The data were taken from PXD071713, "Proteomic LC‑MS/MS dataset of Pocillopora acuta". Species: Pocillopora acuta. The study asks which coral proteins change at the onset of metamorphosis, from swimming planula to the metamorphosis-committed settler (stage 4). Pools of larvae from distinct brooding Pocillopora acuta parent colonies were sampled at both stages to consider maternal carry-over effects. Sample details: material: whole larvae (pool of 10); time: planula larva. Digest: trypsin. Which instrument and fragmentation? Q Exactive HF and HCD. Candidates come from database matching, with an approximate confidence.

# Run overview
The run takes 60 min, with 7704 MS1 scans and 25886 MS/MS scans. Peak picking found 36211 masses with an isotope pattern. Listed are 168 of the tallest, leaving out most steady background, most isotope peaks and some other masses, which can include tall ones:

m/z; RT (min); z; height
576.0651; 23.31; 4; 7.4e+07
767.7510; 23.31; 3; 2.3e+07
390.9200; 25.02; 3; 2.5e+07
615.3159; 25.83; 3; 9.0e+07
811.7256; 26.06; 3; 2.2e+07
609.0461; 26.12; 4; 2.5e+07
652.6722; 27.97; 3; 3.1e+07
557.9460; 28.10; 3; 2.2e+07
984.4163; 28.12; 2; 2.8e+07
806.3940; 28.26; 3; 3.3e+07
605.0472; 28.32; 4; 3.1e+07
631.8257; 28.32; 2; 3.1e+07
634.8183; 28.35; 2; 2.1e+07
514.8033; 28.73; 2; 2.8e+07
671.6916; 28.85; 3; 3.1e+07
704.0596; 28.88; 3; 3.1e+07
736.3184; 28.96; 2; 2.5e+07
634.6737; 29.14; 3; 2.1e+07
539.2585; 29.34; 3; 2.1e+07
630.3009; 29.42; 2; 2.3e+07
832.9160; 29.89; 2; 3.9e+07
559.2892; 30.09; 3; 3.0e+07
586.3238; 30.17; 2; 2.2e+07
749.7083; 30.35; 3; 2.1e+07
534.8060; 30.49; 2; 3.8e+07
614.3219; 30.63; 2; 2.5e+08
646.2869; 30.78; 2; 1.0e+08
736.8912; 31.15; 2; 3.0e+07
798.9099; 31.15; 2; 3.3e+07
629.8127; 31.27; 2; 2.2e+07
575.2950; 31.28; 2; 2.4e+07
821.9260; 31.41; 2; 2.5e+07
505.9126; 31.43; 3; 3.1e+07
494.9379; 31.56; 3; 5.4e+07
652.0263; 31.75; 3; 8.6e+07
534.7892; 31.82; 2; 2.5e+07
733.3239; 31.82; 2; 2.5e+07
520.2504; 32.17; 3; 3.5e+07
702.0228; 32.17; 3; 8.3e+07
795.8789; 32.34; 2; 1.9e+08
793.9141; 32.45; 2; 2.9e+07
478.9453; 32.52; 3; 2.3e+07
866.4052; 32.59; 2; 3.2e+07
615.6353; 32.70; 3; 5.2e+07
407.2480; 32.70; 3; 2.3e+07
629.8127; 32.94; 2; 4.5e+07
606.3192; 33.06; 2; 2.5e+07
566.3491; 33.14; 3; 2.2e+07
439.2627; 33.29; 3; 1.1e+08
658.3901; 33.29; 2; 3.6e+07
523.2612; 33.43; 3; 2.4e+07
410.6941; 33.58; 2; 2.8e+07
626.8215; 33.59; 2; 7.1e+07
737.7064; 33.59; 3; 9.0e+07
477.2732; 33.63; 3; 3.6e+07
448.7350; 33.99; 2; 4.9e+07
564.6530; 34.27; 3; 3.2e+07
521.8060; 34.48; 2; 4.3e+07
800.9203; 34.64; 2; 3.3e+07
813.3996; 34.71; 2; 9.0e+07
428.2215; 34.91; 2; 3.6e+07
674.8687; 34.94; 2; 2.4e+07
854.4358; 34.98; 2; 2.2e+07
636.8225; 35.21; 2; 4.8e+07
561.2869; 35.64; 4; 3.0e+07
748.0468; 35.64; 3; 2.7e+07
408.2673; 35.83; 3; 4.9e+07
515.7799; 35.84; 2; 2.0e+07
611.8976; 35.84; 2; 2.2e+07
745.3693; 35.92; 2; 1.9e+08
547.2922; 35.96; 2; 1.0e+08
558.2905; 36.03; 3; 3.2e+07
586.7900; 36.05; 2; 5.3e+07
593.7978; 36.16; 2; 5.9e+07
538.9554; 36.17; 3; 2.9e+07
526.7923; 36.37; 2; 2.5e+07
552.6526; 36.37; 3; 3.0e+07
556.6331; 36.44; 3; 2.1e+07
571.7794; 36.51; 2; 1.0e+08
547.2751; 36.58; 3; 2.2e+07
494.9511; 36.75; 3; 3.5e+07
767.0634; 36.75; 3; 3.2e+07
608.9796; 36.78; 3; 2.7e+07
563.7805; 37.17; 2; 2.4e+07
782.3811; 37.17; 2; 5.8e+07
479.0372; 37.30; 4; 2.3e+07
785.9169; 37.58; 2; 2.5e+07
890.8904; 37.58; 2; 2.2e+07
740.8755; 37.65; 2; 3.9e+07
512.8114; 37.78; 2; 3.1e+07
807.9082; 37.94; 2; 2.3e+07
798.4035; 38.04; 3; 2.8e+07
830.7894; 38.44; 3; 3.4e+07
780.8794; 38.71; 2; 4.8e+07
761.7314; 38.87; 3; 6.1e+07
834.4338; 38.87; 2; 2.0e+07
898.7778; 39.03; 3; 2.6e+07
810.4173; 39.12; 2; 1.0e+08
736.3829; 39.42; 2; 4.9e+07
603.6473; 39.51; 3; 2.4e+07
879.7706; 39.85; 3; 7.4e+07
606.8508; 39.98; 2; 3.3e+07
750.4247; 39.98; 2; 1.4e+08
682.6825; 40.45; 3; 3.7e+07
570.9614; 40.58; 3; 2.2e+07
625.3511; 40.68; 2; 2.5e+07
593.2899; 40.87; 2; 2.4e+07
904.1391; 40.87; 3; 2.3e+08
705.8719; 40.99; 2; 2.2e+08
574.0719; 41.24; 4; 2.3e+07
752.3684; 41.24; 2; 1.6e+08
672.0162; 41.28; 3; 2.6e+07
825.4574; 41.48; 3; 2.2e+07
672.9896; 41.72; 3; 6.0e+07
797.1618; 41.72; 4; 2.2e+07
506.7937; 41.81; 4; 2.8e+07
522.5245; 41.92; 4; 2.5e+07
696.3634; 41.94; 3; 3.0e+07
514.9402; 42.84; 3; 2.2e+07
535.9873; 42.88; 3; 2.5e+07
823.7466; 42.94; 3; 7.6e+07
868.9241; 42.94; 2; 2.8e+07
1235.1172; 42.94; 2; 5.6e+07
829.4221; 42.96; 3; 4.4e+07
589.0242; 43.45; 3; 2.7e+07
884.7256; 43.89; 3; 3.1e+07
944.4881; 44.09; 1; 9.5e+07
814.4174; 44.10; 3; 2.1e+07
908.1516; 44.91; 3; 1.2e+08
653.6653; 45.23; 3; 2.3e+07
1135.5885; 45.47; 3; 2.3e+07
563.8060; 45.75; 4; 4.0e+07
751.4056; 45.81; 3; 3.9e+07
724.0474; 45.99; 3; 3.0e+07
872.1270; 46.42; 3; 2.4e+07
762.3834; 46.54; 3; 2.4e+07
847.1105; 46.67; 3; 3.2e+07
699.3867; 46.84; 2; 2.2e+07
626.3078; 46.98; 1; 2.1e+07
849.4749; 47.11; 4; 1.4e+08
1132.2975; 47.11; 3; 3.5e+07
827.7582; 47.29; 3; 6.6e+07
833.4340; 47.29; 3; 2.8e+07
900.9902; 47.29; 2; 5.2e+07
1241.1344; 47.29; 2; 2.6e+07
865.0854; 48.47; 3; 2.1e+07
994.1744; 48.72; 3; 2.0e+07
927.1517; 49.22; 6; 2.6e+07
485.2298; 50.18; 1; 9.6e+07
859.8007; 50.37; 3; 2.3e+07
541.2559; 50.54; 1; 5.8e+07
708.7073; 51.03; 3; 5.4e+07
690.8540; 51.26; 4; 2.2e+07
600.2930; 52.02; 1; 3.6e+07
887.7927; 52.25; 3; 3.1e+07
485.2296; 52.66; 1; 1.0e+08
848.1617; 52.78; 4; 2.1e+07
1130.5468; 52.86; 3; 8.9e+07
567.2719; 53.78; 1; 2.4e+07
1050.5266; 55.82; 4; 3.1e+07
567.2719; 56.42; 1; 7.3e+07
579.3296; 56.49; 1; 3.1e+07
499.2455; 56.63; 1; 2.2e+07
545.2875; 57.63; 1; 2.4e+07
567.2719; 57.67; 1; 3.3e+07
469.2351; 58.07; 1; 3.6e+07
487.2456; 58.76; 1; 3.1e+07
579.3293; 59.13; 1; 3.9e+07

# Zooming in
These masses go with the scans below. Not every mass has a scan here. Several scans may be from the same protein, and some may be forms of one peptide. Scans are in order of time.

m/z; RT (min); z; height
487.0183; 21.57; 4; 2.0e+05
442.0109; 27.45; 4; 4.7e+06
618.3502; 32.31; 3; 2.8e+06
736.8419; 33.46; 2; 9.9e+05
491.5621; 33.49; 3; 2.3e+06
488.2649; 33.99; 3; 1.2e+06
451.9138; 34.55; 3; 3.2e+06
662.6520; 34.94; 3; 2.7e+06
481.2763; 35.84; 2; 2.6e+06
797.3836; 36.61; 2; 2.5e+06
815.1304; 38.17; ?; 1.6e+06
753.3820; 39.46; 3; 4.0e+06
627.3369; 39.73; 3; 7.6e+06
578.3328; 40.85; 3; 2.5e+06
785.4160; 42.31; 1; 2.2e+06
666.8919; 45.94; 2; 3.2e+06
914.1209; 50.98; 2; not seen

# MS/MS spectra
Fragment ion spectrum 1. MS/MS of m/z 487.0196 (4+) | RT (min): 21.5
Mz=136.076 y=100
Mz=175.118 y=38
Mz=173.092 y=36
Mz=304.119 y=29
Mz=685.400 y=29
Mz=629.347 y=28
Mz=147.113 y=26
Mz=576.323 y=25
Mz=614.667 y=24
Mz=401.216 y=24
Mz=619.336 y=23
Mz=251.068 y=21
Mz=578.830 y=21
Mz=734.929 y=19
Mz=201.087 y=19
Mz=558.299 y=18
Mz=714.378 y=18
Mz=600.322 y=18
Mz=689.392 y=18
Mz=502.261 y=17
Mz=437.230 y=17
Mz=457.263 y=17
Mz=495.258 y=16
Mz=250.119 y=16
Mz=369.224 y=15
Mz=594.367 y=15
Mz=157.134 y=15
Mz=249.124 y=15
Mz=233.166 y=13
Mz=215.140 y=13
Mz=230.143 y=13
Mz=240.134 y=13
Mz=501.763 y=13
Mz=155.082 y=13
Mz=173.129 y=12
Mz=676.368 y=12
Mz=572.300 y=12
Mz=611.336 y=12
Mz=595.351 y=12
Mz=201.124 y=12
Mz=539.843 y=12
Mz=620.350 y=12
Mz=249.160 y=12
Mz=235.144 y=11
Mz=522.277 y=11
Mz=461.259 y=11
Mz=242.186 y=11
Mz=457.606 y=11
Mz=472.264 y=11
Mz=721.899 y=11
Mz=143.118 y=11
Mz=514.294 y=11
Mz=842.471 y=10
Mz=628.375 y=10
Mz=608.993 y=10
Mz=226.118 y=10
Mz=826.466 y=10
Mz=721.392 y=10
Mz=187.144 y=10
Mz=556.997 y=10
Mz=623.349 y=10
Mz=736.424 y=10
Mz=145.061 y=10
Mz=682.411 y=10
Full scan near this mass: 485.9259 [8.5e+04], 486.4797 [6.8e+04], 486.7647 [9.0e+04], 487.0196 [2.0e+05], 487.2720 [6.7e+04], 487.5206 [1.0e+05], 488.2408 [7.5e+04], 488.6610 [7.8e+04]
Top hit: AEEFVYQKLDKPKPPR
Match probability: 99%
Could also be: -
Ions assigned: immonium Y 136.076, y(1) 175.118, a(2) 173.092, y(11)^2 685.400, y(12)^2 734.929, b(2) 201.087, y(11)^3 457.263, y(3) 369.224, y(5) 594.367, y(10)-NH3^2 595.351, y(9)^2 539.843, y(4)^2 249.160

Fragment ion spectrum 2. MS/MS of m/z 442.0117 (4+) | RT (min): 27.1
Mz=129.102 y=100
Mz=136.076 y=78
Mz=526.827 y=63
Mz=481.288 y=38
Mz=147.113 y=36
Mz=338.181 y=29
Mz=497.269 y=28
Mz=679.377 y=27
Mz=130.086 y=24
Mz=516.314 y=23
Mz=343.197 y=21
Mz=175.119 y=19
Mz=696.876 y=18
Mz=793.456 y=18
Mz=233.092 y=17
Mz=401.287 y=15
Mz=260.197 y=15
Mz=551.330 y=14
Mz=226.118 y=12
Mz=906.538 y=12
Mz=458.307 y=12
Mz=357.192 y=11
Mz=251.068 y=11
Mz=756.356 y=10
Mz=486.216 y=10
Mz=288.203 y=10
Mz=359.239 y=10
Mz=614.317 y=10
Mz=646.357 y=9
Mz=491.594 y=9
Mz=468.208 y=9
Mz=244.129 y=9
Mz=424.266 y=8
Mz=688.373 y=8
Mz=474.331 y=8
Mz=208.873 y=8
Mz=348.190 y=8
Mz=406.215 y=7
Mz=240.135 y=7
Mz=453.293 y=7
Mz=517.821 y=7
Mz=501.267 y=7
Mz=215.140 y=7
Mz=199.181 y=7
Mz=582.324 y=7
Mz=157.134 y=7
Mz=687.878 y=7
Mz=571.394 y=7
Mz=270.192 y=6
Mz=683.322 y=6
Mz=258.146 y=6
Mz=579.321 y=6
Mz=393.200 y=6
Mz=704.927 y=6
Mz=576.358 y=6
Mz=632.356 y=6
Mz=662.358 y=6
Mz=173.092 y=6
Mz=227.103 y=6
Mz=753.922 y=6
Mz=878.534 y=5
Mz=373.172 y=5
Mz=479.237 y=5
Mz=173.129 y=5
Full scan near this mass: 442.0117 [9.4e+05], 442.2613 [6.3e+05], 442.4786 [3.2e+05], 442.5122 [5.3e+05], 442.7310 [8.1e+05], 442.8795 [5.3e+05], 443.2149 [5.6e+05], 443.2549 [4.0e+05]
Top hit: KKLEALESTYEPLLK at M+3
Match probability: 15%
Could also be: SVGTGLIREKLGQYIK at M+3 (prob. 10%); something else (prob. 75%)
More than one sequence is compatible with the scan.
Ions assigned for the first candidate: b(2)^2 129.102, immonium Y 136.076, y(1) 147.113, y(1)-NH3 130.086, y(12)^2 696.876, y(2) 260.197, b(10)^2 582.324, y(11)^2 632.356

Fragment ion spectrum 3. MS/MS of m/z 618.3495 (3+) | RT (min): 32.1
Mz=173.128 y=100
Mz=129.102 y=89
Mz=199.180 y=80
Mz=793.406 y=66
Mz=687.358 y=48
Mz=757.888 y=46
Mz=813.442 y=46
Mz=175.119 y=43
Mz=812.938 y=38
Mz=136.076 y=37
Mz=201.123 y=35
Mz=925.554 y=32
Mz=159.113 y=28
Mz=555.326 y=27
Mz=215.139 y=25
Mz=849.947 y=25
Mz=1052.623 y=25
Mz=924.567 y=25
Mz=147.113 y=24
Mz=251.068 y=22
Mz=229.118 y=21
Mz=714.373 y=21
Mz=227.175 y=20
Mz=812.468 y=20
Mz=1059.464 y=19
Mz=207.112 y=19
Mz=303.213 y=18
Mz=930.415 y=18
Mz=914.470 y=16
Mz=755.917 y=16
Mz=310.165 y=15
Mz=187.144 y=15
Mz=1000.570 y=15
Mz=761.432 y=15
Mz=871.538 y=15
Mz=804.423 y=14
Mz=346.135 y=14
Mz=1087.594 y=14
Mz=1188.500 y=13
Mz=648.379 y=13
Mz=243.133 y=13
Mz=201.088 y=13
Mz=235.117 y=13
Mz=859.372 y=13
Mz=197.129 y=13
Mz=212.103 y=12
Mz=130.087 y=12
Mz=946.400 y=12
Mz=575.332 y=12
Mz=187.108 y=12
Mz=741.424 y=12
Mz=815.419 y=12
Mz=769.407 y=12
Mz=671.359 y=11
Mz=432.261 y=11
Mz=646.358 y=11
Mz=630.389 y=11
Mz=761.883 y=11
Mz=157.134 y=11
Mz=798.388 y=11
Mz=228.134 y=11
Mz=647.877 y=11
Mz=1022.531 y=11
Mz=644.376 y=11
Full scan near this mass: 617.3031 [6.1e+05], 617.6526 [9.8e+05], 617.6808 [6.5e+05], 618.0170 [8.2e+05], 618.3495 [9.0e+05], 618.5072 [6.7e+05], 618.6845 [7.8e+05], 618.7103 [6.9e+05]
Top hit: LLRQTEALLQPNPGFR
Match probability: 85%
Could also be: something else (prob. 15%)
Ions assigned: a(2) 199.180, y(6) 687.358, y(1) 175.119, b(8) 925.554, b(2) 227.175, b(7) 812.468, b(10)-NH3^2 575.332, b(6) 741.424, y(7) 815.419, y(7)-NH3 798.388

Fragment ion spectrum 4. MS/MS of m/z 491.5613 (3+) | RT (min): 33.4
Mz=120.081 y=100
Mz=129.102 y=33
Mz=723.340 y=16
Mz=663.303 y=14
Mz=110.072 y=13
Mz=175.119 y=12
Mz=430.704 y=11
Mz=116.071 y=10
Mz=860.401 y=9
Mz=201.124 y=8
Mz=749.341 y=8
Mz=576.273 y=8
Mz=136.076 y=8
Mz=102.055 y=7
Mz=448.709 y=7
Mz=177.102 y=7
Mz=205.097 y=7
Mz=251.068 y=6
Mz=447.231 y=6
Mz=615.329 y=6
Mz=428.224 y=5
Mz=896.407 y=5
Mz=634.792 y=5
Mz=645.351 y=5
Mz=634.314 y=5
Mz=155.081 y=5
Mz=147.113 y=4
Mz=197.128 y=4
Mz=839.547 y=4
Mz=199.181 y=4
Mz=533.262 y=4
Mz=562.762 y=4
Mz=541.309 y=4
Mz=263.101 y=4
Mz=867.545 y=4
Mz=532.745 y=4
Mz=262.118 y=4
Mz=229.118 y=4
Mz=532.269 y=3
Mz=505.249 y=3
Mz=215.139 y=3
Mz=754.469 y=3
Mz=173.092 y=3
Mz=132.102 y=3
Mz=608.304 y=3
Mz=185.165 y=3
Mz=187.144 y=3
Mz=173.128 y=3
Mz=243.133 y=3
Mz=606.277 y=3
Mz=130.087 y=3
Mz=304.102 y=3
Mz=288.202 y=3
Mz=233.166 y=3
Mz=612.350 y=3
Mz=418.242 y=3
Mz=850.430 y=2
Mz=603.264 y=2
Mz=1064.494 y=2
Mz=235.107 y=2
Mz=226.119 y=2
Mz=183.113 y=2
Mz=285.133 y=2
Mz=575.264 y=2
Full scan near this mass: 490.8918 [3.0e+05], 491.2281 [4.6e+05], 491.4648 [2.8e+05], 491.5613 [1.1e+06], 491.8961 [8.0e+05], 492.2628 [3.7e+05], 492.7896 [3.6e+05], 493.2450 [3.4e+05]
Top hit: FGGFGFHFEGSQR
Match probability: 99%
Could also be: -
Ions assigned: immonium F 120.081, y(6) 723.340, y(12)^2 663.303, immonium H 110.072, y(1) 175.119, y(7)^2 430.704, y(7) 860.401, y(5) 576.273, immonium E 102.055, a(2) 177.102, b(2) 205.097, y(4) 447.231, y(11)^2 634.792, y(9)^2 532.745, b(3) 262.118, y(10)^2 606.277, y(9) 1064.494, internal-FH 285.133

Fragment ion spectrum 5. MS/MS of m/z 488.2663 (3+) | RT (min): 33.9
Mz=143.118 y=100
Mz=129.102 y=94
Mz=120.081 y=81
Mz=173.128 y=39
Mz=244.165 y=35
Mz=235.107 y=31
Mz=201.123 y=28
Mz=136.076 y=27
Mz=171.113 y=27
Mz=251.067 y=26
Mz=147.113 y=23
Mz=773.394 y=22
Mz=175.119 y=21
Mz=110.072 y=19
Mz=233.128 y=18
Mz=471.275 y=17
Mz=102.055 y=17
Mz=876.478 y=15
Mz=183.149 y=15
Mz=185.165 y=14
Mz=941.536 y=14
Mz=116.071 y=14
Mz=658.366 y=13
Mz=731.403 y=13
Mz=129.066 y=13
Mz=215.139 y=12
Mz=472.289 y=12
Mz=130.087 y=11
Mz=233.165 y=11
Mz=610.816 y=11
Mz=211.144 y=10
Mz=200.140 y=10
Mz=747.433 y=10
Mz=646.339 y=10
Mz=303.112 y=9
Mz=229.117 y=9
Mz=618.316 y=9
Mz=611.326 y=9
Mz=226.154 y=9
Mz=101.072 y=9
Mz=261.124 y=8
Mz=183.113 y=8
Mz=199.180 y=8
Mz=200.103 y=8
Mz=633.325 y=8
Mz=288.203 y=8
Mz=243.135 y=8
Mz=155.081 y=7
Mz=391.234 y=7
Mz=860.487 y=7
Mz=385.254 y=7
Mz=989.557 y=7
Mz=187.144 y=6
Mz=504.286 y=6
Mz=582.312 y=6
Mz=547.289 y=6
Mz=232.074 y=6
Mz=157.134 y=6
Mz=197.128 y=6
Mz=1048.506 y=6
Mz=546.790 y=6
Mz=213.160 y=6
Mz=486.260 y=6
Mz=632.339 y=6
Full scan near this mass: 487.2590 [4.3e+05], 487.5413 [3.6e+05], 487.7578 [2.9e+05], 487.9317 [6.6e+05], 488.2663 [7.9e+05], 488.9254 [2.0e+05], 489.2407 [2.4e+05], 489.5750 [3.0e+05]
Top hit: GIAGACIEDKLFPK at M+1
Match probability: 90%
Could also be: -
Ions assigned: a(2) 143.118, y(1)-H2O 129.102, immonium F 120.081, y(2) 244.165, b(2) 171.113, y(1) 147.113, immonium E 102.055, y(7) 876.478, y(1)-NH3 130.087, y(11)^2 610.816, y(6) 747.433, y(12)^2 646.339, internal-AGAC 303.112, y(2)-H2O 226.154, internal-AGA 200.103, y(3) 391.234, y(8) 989.557, y(10)^2 582.312, y(9)^2+i 547.289, internal-GAC 232.074, y(9)^2 546.790

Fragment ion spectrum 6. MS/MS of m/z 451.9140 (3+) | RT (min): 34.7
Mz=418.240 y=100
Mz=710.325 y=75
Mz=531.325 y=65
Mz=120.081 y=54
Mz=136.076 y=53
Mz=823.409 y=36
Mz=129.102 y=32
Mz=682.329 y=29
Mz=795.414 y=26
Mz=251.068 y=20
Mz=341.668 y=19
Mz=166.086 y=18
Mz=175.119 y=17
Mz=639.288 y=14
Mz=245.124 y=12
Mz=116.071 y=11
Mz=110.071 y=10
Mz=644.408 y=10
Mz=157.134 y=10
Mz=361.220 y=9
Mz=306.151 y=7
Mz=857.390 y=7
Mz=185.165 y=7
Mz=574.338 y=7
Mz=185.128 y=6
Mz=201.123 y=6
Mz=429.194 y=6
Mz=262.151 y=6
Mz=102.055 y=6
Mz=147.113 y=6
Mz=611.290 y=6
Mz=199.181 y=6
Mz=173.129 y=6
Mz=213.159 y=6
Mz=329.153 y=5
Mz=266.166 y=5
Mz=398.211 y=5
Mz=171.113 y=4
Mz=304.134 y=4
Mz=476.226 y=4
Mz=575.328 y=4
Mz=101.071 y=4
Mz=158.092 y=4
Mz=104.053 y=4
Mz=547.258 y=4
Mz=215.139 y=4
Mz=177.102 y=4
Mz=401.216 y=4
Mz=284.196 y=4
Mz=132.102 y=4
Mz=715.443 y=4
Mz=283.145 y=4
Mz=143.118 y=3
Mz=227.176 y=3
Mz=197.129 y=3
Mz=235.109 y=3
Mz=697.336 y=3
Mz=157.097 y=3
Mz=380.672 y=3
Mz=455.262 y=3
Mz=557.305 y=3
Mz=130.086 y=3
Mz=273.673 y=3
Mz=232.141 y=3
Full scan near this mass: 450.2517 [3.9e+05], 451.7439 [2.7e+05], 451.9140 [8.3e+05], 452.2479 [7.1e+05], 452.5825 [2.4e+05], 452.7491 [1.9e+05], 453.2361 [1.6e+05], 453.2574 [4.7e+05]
Top hit: GRDFYAILGVSR
Match probability: 99%
Could also be: -
Ions assigned: y(4) 418.240, b(6) 710.325, y(5) 531.325, immonium F 120.081, immonium Y 136.076, b(7) 823.409, internal-GV-CO 129.102, a(6) 682.329, a(7) 795.414, y(1) 175.119, b(5) 639.288, y(2)-NH3 245.124, y(6) 644.408, internal-AI-CO 157.134, y(3) 361.220, internal-AI 185.128, y(2) 262.151, a(5) 611.290, internal-IL-CO 199.181, b(3) 329.153, y(5)^2 266.166, internal-LG 171.113, b(4) 476.226, y(1)-NH3 158.092, y(4)-NH3 401.216, internal-ILG 284.196, y(7) 715.443, internal-LG-CO 143.118, internal-IL 227.176, internal-YA 235.109, internal-GV 157.097

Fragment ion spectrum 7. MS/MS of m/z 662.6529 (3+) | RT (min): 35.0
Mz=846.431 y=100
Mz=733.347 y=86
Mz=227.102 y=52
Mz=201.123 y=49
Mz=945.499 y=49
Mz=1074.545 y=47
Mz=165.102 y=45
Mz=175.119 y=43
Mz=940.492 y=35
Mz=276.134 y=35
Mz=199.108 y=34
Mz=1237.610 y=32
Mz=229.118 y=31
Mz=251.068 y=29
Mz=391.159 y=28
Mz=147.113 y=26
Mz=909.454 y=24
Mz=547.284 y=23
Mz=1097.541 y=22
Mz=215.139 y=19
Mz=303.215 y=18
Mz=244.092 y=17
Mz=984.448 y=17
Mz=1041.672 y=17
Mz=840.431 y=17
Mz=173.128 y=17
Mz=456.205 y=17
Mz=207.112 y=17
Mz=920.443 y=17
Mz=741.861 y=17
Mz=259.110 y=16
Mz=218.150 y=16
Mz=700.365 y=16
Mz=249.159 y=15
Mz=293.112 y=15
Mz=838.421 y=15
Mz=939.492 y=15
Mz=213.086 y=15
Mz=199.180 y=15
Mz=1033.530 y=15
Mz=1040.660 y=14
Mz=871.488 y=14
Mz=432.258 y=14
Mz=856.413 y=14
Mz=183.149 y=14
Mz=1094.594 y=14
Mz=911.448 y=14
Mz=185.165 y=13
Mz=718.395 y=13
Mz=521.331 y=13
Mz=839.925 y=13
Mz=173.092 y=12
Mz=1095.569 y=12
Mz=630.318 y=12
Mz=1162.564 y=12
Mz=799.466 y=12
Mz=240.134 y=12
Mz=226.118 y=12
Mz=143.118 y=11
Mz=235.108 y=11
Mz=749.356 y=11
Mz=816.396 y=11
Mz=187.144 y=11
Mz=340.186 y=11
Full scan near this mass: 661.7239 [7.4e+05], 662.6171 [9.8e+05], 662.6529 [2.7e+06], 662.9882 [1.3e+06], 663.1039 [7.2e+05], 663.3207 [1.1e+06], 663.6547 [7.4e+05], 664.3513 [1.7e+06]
Top hit: FQDLSSAYEVLADDEKR
Match probability: 99%
Could also be: -
Ions assigned: y(7) 846.431, y(6) 733.347, y(8) 945.499, y(9) 1074.545, y(1) 175.119, b(2) 276.134, y(10) 1237.610, b(3) 391.159, y(4) 547.284, y(2) 303.215, y(13)^2 741.861, b(2)-NH3 259.110, y(3) 432.258, b(7) 749.356

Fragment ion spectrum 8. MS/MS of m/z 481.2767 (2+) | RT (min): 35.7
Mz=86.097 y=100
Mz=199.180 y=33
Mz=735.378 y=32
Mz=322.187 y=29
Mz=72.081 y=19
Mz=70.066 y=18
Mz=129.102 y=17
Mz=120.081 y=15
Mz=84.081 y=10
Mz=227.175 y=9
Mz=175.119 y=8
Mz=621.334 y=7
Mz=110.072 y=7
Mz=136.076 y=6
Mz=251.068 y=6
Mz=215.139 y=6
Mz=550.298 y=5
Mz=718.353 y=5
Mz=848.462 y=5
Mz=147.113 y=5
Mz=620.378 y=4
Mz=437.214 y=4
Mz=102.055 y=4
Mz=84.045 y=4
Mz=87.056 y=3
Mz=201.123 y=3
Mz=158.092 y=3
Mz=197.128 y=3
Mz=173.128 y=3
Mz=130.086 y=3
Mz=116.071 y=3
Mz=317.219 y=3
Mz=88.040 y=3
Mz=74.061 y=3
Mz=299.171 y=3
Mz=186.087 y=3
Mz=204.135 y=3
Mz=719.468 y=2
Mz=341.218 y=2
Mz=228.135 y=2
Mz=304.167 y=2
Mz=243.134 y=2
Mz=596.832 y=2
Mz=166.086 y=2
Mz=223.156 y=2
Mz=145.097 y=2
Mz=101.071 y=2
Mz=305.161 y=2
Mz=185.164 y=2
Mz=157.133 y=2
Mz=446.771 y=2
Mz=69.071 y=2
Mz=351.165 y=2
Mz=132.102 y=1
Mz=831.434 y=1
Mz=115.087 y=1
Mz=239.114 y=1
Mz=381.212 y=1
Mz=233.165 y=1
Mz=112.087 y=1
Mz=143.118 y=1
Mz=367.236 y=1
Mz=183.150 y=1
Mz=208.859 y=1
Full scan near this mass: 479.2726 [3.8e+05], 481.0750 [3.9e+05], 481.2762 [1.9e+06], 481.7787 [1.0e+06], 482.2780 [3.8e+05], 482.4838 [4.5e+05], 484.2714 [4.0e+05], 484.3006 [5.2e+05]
Top hit: LLNALDFR
Match probability: 99%
Could also be: -
Ions assigned: immonium L/I 86.097, a(2) 199.180, y(6) 735.378, y(2) 322.187, immonium F 120.081, b(2) 227.175, y(1) 175.119, y(5) 621.334, y(4) 550.298, y(6)-NH3 718.353, y(7) 848.462, y(3) 437.214, immonium N 87.056, y(1)-NH3 158.092, immonium D 88.040, internal-LNA 299.171, internal-NA 186.087, b(3) 341.218, internal-LN 228.135, y(2)-NH3 305.161, y(7)-NH3 831.434, immonium R-NH3 112.087

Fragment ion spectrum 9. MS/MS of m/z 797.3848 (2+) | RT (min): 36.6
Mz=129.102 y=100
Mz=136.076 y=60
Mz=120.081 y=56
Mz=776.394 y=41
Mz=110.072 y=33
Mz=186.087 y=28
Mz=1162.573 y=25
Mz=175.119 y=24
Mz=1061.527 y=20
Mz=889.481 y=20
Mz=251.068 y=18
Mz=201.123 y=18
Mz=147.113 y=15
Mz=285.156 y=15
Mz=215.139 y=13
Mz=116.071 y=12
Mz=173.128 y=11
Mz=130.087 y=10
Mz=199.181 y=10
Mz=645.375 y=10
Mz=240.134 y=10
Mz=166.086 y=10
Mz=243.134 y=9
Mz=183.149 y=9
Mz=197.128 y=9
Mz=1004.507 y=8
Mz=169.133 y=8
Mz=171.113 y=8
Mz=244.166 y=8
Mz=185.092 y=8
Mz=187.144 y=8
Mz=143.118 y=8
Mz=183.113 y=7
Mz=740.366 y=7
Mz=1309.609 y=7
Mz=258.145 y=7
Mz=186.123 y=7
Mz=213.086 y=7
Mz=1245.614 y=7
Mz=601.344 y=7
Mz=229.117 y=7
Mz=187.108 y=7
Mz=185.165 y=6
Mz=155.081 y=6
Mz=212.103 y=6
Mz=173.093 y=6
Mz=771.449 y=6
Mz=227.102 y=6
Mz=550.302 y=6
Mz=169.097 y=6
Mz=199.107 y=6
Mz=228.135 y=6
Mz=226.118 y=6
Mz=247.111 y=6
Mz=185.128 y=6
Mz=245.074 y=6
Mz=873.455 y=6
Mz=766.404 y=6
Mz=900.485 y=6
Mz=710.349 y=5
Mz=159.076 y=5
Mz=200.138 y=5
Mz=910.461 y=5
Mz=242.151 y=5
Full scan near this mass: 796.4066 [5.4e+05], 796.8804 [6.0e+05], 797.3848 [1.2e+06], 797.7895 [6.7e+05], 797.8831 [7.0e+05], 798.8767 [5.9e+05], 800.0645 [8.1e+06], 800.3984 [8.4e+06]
Top hit: ANVM(+15.99)TGDLPEDFLR
Match probability: 99%
Could also be: -
Ions assigned: immonium F 120.081, y(6) 776.394, b(2) 186.087, y(10) 1162.573, y(1) 175.119, y(9) 1061.527, y(7) 889.481, b(3) 285.156, y(8) 1004.507, y(11) 1309.609, y(11)-CH4SO 1245.614, y(4) 550.302

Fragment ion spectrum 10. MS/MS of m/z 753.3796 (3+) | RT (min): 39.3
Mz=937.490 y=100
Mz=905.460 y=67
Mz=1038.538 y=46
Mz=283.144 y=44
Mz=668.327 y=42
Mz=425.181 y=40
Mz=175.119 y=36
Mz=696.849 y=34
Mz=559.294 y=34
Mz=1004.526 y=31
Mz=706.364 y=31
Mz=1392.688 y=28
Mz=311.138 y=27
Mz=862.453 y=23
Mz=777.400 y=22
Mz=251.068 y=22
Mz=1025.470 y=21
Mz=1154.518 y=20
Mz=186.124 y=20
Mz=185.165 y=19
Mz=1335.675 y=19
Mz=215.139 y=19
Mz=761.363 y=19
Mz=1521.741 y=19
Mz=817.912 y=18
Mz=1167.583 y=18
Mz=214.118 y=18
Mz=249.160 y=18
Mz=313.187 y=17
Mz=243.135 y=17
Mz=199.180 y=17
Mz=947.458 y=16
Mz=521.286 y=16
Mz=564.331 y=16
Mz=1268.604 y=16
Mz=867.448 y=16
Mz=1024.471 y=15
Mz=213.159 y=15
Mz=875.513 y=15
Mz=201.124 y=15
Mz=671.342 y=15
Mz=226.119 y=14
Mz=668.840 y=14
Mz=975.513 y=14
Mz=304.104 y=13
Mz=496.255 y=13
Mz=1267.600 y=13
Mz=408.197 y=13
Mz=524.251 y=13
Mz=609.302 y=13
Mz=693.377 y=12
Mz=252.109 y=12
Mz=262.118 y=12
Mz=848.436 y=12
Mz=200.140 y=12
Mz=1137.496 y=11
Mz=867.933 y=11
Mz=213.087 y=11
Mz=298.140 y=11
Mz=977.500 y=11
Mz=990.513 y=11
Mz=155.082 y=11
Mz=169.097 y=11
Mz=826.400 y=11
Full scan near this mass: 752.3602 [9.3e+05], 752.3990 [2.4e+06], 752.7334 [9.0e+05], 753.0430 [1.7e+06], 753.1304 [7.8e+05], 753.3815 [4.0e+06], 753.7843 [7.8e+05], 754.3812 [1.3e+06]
Top hit: YFNVVIEGPAETPFEGGKFR at M+1
Match probability: 99%
Could also be: -
Ions assigned: y(8) 937.490, y(9) 1038.538, a(2) 283.144, y(12)^2 668.327, b(3) 425.181, y(1) 175.119, y(13)^2 696.849, y(13) 1392.688, b(2) 311.138, internal-GK 186.124, internal-VI-CO 185.165, y(12) 1335.675, internal-IE-CO 215.139, y(14)^2 761.363, y(14) 1521.741, y(15)^2 817.912, y(10) 1167.583, internal-NV 214.118, internal-NVV 313.187, internal-IE 243.135, y(5) 564.331, y(16)^2 867.448, internal-VI 213.159, internal-GPA 226.119, a(4) 496.255, b(4) 524.251, y(6) 693.377, internal-FN 262.118, internal-PAE 298.140, internal-GP 155.082, internal-PA 169.097

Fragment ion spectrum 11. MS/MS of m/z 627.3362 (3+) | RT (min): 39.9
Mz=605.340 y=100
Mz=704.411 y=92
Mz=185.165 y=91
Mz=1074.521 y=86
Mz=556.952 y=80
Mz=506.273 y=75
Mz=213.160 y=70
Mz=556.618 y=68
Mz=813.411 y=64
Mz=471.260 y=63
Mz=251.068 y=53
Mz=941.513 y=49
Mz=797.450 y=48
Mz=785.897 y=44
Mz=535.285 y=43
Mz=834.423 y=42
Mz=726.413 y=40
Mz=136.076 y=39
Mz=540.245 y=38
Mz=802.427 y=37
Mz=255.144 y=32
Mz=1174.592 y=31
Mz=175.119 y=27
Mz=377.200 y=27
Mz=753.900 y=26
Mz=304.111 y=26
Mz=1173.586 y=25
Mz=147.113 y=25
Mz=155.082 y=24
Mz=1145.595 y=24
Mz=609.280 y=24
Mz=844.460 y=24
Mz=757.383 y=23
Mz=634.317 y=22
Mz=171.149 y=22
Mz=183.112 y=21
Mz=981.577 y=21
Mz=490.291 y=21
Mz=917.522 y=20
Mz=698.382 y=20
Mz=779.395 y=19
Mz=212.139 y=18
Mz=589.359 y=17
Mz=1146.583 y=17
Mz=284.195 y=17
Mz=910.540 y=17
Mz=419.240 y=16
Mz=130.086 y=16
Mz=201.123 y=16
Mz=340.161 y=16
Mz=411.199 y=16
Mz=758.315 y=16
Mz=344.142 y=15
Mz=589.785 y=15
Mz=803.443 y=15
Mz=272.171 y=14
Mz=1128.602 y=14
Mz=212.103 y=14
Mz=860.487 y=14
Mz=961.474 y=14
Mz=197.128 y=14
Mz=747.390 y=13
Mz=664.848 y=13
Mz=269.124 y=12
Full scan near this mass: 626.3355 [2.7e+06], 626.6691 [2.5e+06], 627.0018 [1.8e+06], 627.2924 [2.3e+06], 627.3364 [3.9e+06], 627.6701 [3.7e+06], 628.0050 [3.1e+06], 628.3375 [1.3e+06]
Top hit: LVPGGGAAEM(+15.99)ALAHVLTEK
Match probability: 99%
Could also be: -
Ions assigned: b(8)-H2O 605.340, a(2) 185.165, y(17)^3+i 556.952, b(2) 213.160, y(17)^3 556.618, y(7) 797.450, y(16)^2 785.897, y(17)^2 834.423, y(6) 726.413, y(17)-CH4SO^2 802.427, y(3) 377.200, y(16)-CH4SO^2 753.900, y(1) 147.113, y(15)^2 757.383, y(9) 981.577, y(4) 490.291, y(5) 589.359, y(8) 910.540, y(1)-NH3 130.086, internal-PGGGA 340.161, internal-PGGGAA 411.199, y(10) 1128.602, internal-PGG 212.103, y(12)^2 664.848, internal-PGGG 269.124

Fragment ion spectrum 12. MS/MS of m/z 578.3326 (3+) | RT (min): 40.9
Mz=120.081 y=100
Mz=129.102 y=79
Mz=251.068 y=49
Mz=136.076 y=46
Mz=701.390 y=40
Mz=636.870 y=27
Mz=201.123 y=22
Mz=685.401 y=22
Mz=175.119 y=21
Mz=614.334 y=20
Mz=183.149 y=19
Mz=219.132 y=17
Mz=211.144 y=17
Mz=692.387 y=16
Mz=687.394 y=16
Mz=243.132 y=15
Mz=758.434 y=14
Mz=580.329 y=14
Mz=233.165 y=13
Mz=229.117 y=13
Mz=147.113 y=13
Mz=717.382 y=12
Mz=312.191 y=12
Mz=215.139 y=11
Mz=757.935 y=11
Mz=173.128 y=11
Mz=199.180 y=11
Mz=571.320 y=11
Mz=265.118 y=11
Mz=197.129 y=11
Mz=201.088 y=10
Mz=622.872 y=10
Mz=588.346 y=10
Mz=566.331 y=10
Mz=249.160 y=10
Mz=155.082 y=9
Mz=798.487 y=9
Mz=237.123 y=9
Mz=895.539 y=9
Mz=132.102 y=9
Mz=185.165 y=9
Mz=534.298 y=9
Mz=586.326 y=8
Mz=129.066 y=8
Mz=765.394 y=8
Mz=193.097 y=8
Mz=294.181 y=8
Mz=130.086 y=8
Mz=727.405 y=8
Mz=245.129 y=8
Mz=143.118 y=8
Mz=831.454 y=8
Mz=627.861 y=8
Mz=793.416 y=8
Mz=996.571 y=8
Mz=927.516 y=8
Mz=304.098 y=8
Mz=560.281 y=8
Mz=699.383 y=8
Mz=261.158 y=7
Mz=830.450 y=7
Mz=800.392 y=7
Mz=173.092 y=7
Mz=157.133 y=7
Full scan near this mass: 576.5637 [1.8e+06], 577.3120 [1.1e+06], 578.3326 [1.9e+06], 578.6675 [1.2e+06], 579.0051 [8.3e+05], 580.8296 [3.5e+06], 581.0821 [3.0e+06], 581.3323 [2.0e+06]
Top hit: GSQKGKVPLTYLELLS
Match probability: 99%
Could also be: -
Ions assigned: immonium Y 136.076, b(13)^2 701.390, b(12)^2 636.870, y(2)-H2O 201.123, b(7) 685.401, y(2) 219.132, b(13)-H2O^2 692.387, b(14)^2+i 758.434, b(11)^2 580.329, internal-PLTYLE 717.382, internal-PLT 312.191, b(14)^2 757.935, b(11)-H2O^2 571.320, b(9) 895.539, b(6) 586.326, internal-PLT-H2O 294.181, a(3) 245.129, b(12)-H2O^2 627.861, b(10) 996.571

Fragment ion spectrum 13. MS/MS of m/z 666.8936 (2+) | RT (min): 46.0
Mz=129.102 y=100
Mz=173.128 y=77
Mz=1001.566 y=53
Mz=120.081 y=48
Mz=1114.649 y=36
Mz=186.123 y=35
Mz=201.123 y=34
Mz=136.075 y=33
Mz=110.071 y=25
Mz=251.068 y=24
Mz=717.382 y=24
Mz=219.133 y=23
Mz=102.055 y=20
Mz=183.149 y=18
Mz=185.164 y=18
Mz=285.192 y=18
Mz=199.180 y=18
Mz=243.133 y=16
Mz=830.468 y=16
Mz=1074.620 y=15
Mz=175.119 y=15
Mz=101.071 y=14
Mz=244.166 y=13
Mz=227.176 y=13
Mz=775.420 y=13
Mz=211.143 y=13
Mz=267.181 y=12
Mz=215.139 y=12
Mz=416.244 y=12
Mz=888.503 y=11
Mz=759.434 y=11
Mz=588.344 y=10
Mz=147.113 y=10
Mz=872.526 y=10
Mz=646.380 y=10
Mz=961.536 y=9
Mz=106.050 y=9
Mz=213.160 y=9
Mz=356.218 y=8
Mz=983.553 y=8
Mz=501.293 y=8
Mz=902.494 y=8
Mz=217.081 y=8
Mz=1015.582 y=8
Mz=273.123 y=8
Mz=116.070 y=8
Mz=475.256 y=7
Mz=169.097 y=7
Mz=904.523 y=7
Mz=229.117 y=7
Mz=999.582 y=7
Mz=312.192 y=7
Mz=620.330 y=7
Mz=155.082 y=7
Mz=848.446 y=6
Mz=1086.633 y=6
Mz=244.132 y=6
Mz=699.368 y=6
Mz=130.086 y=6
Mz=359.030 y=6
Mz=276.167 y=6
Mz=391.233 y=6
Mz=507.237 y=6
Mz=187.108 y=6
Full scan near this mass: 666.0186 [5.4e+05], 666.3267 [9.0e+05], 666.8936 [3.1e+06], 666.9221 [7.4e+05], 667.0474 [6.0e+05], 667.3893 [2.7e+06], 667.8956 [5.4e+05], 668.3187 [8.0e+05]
Compared with scan 12, this peptide measures about 400.20 Da lighter. Recurring here: scan 12's y(2). Shifted by that mass, divided by the ion's charge: that scan's b(6) to 186.123 (b(2) here), b(7) to 285.192 (b(3) here), b(13)^2 to 501.293 (b(9)^2 here).
Top hit: GKVPLTYLELLS
Match probability: 99%
Could also be: -
Ions assigned: b(9) 1001.566, b(10) 1114.649, b(2) 186.123, y(2)-H2O 201.123, immonium Y 136.075, internal-PLTYLE 717.382, y(2) 219.133, immonium E 102.055, b(3) 285.192, b(3)-H2O 267.181, b(7) 759.434, b(8) 872.526, y(1) 106.050, internal-LEL 356.218, b(9)-H2O 983.553, b(9)^2 501.293, internal-PLTY 475.256, b(2)-NH3 169.097, internal-PLT 312.192

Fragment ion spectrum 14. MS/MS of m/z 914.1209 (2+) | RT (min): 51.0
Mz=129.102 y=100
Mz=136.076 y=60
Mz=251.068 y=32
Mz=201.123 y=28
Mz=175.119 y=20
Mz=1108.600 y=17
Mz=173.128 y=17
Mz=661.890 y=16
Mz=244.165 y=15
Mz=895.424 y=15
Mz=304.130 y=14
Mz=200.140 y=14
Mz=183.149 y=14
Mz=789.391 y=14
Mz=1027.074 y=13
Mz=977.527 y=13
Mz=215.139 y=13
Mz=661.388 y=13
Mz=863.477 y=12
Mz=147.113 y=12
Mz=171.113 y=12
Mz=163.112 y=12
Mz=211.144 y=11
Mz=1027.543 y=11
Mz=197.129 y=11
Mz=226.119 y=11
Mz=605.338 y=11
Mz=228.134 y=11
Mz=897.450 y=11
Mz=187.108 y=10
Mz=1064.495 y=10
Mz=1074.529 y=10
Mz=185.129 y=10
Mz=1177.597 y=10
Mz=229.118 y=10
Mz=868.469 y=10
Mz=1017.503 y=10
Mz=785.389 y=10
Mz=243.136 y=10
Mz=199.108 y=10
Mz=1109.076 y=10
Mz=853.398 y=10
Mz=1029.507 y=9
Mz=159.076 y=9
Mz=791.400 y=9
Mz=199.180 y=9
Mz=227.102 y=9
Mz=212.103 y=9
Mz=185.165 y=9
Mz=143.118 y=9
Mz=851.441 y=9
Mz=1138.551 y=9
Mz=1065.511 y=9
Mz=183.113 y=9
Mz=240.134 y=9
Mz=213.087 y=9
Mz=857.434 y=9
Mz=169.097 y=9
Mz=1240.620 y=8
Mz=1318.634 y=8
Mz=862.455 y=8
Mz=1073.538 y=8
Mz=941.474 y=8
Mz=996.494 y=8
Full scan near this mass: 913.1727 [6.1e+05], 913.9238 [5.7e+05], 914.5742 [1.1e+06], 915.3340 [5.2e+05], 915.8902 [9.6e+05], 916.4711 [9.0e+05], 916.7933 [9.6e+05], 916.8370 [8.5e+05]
Top hit: unknown

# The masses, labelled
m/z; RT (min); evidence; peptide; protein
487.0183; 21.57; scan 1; AEEFVYQKLDKPKPPR; Uncharacterized protein (A0A3M6U0L4)
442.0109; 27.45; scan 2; KKLEALESTYEPLLK at M+3 (only a guess); Histidine kinase/HSP90-like ATPase domain-containing protein (A0A3M6TBK7), if the peptide is right
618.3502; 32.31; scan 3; LLRQTEALLQPNPGFR; Uncharacterized protein (A0A3M6U0L4)
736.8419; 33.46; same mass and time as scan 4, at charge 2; FGGFGFHFEGSQR; J domain-containing protein (A0A3M6UA28)
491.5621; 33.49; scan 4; FGGFGFHFEGSQR; J domain-containing protein (A0A3M6UA28)
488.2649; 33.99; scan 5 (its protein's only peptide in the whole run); GIAGACIEDKLFPK at M+1; phosphoenolpyruvate mutase (A0A3M6T8N3) (rests on one peptide)
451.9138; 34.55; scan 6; GRDFYAILGVSR; J domain-containing protein (A0A3M6UA28)
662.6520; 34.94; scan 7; FQDLSSAYEVLADDEKR; J domain-containing protein (A0A3M6UA28)
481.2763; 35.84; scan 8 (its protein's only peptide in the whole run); LLNALDFR; EGF-like domain-containing protein (A0A3M6UZY6) (rests on one peptide)
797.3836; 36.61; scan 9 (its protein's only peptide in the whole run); ANVM(+15.99)TGDLPEDFLR; Toll-interacting protein (A0A3M6UD99) (rests on one peptide)
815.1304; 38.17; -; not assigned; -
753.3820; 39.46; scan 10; YFNVVIEGPAETPFEGGKFR at M+1; UBC core domain-containing protein (A0A3M6UGY3)
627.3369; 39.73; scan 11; LVPGGGAAEM(+15.99)ALAHVLTEK; T-complex protein 1 subunit gamma (A0A3M6UR08)
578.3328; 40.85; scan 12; GSQKGKVPLTYLELLS; Uncharacterized protein (A0A3M6U0L4)
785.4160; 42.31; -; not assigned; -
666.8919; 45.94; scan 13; GKVPLTYLELLS; Uncharacterized protein (A0A3M6U0L4)
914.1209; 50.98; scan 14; not assigned; -

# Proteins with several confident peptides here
- Scans 1, 3, 12 and 13: 4 peptides of Uncharacterized protein (pdam_00022817, A0A3M6U0L4, Pocillopora damicornis). These scans cover residues 80-111 and 368-383 of its 383 residues.
- Scans 4, 6 and 7: 3 peptides of J domain-containing protein (pdam_00009251, A0A3M6UA28, Pocillopora damicornis). These scans cover residues 49-60, 93-109 and 138-150 of its 383 residues.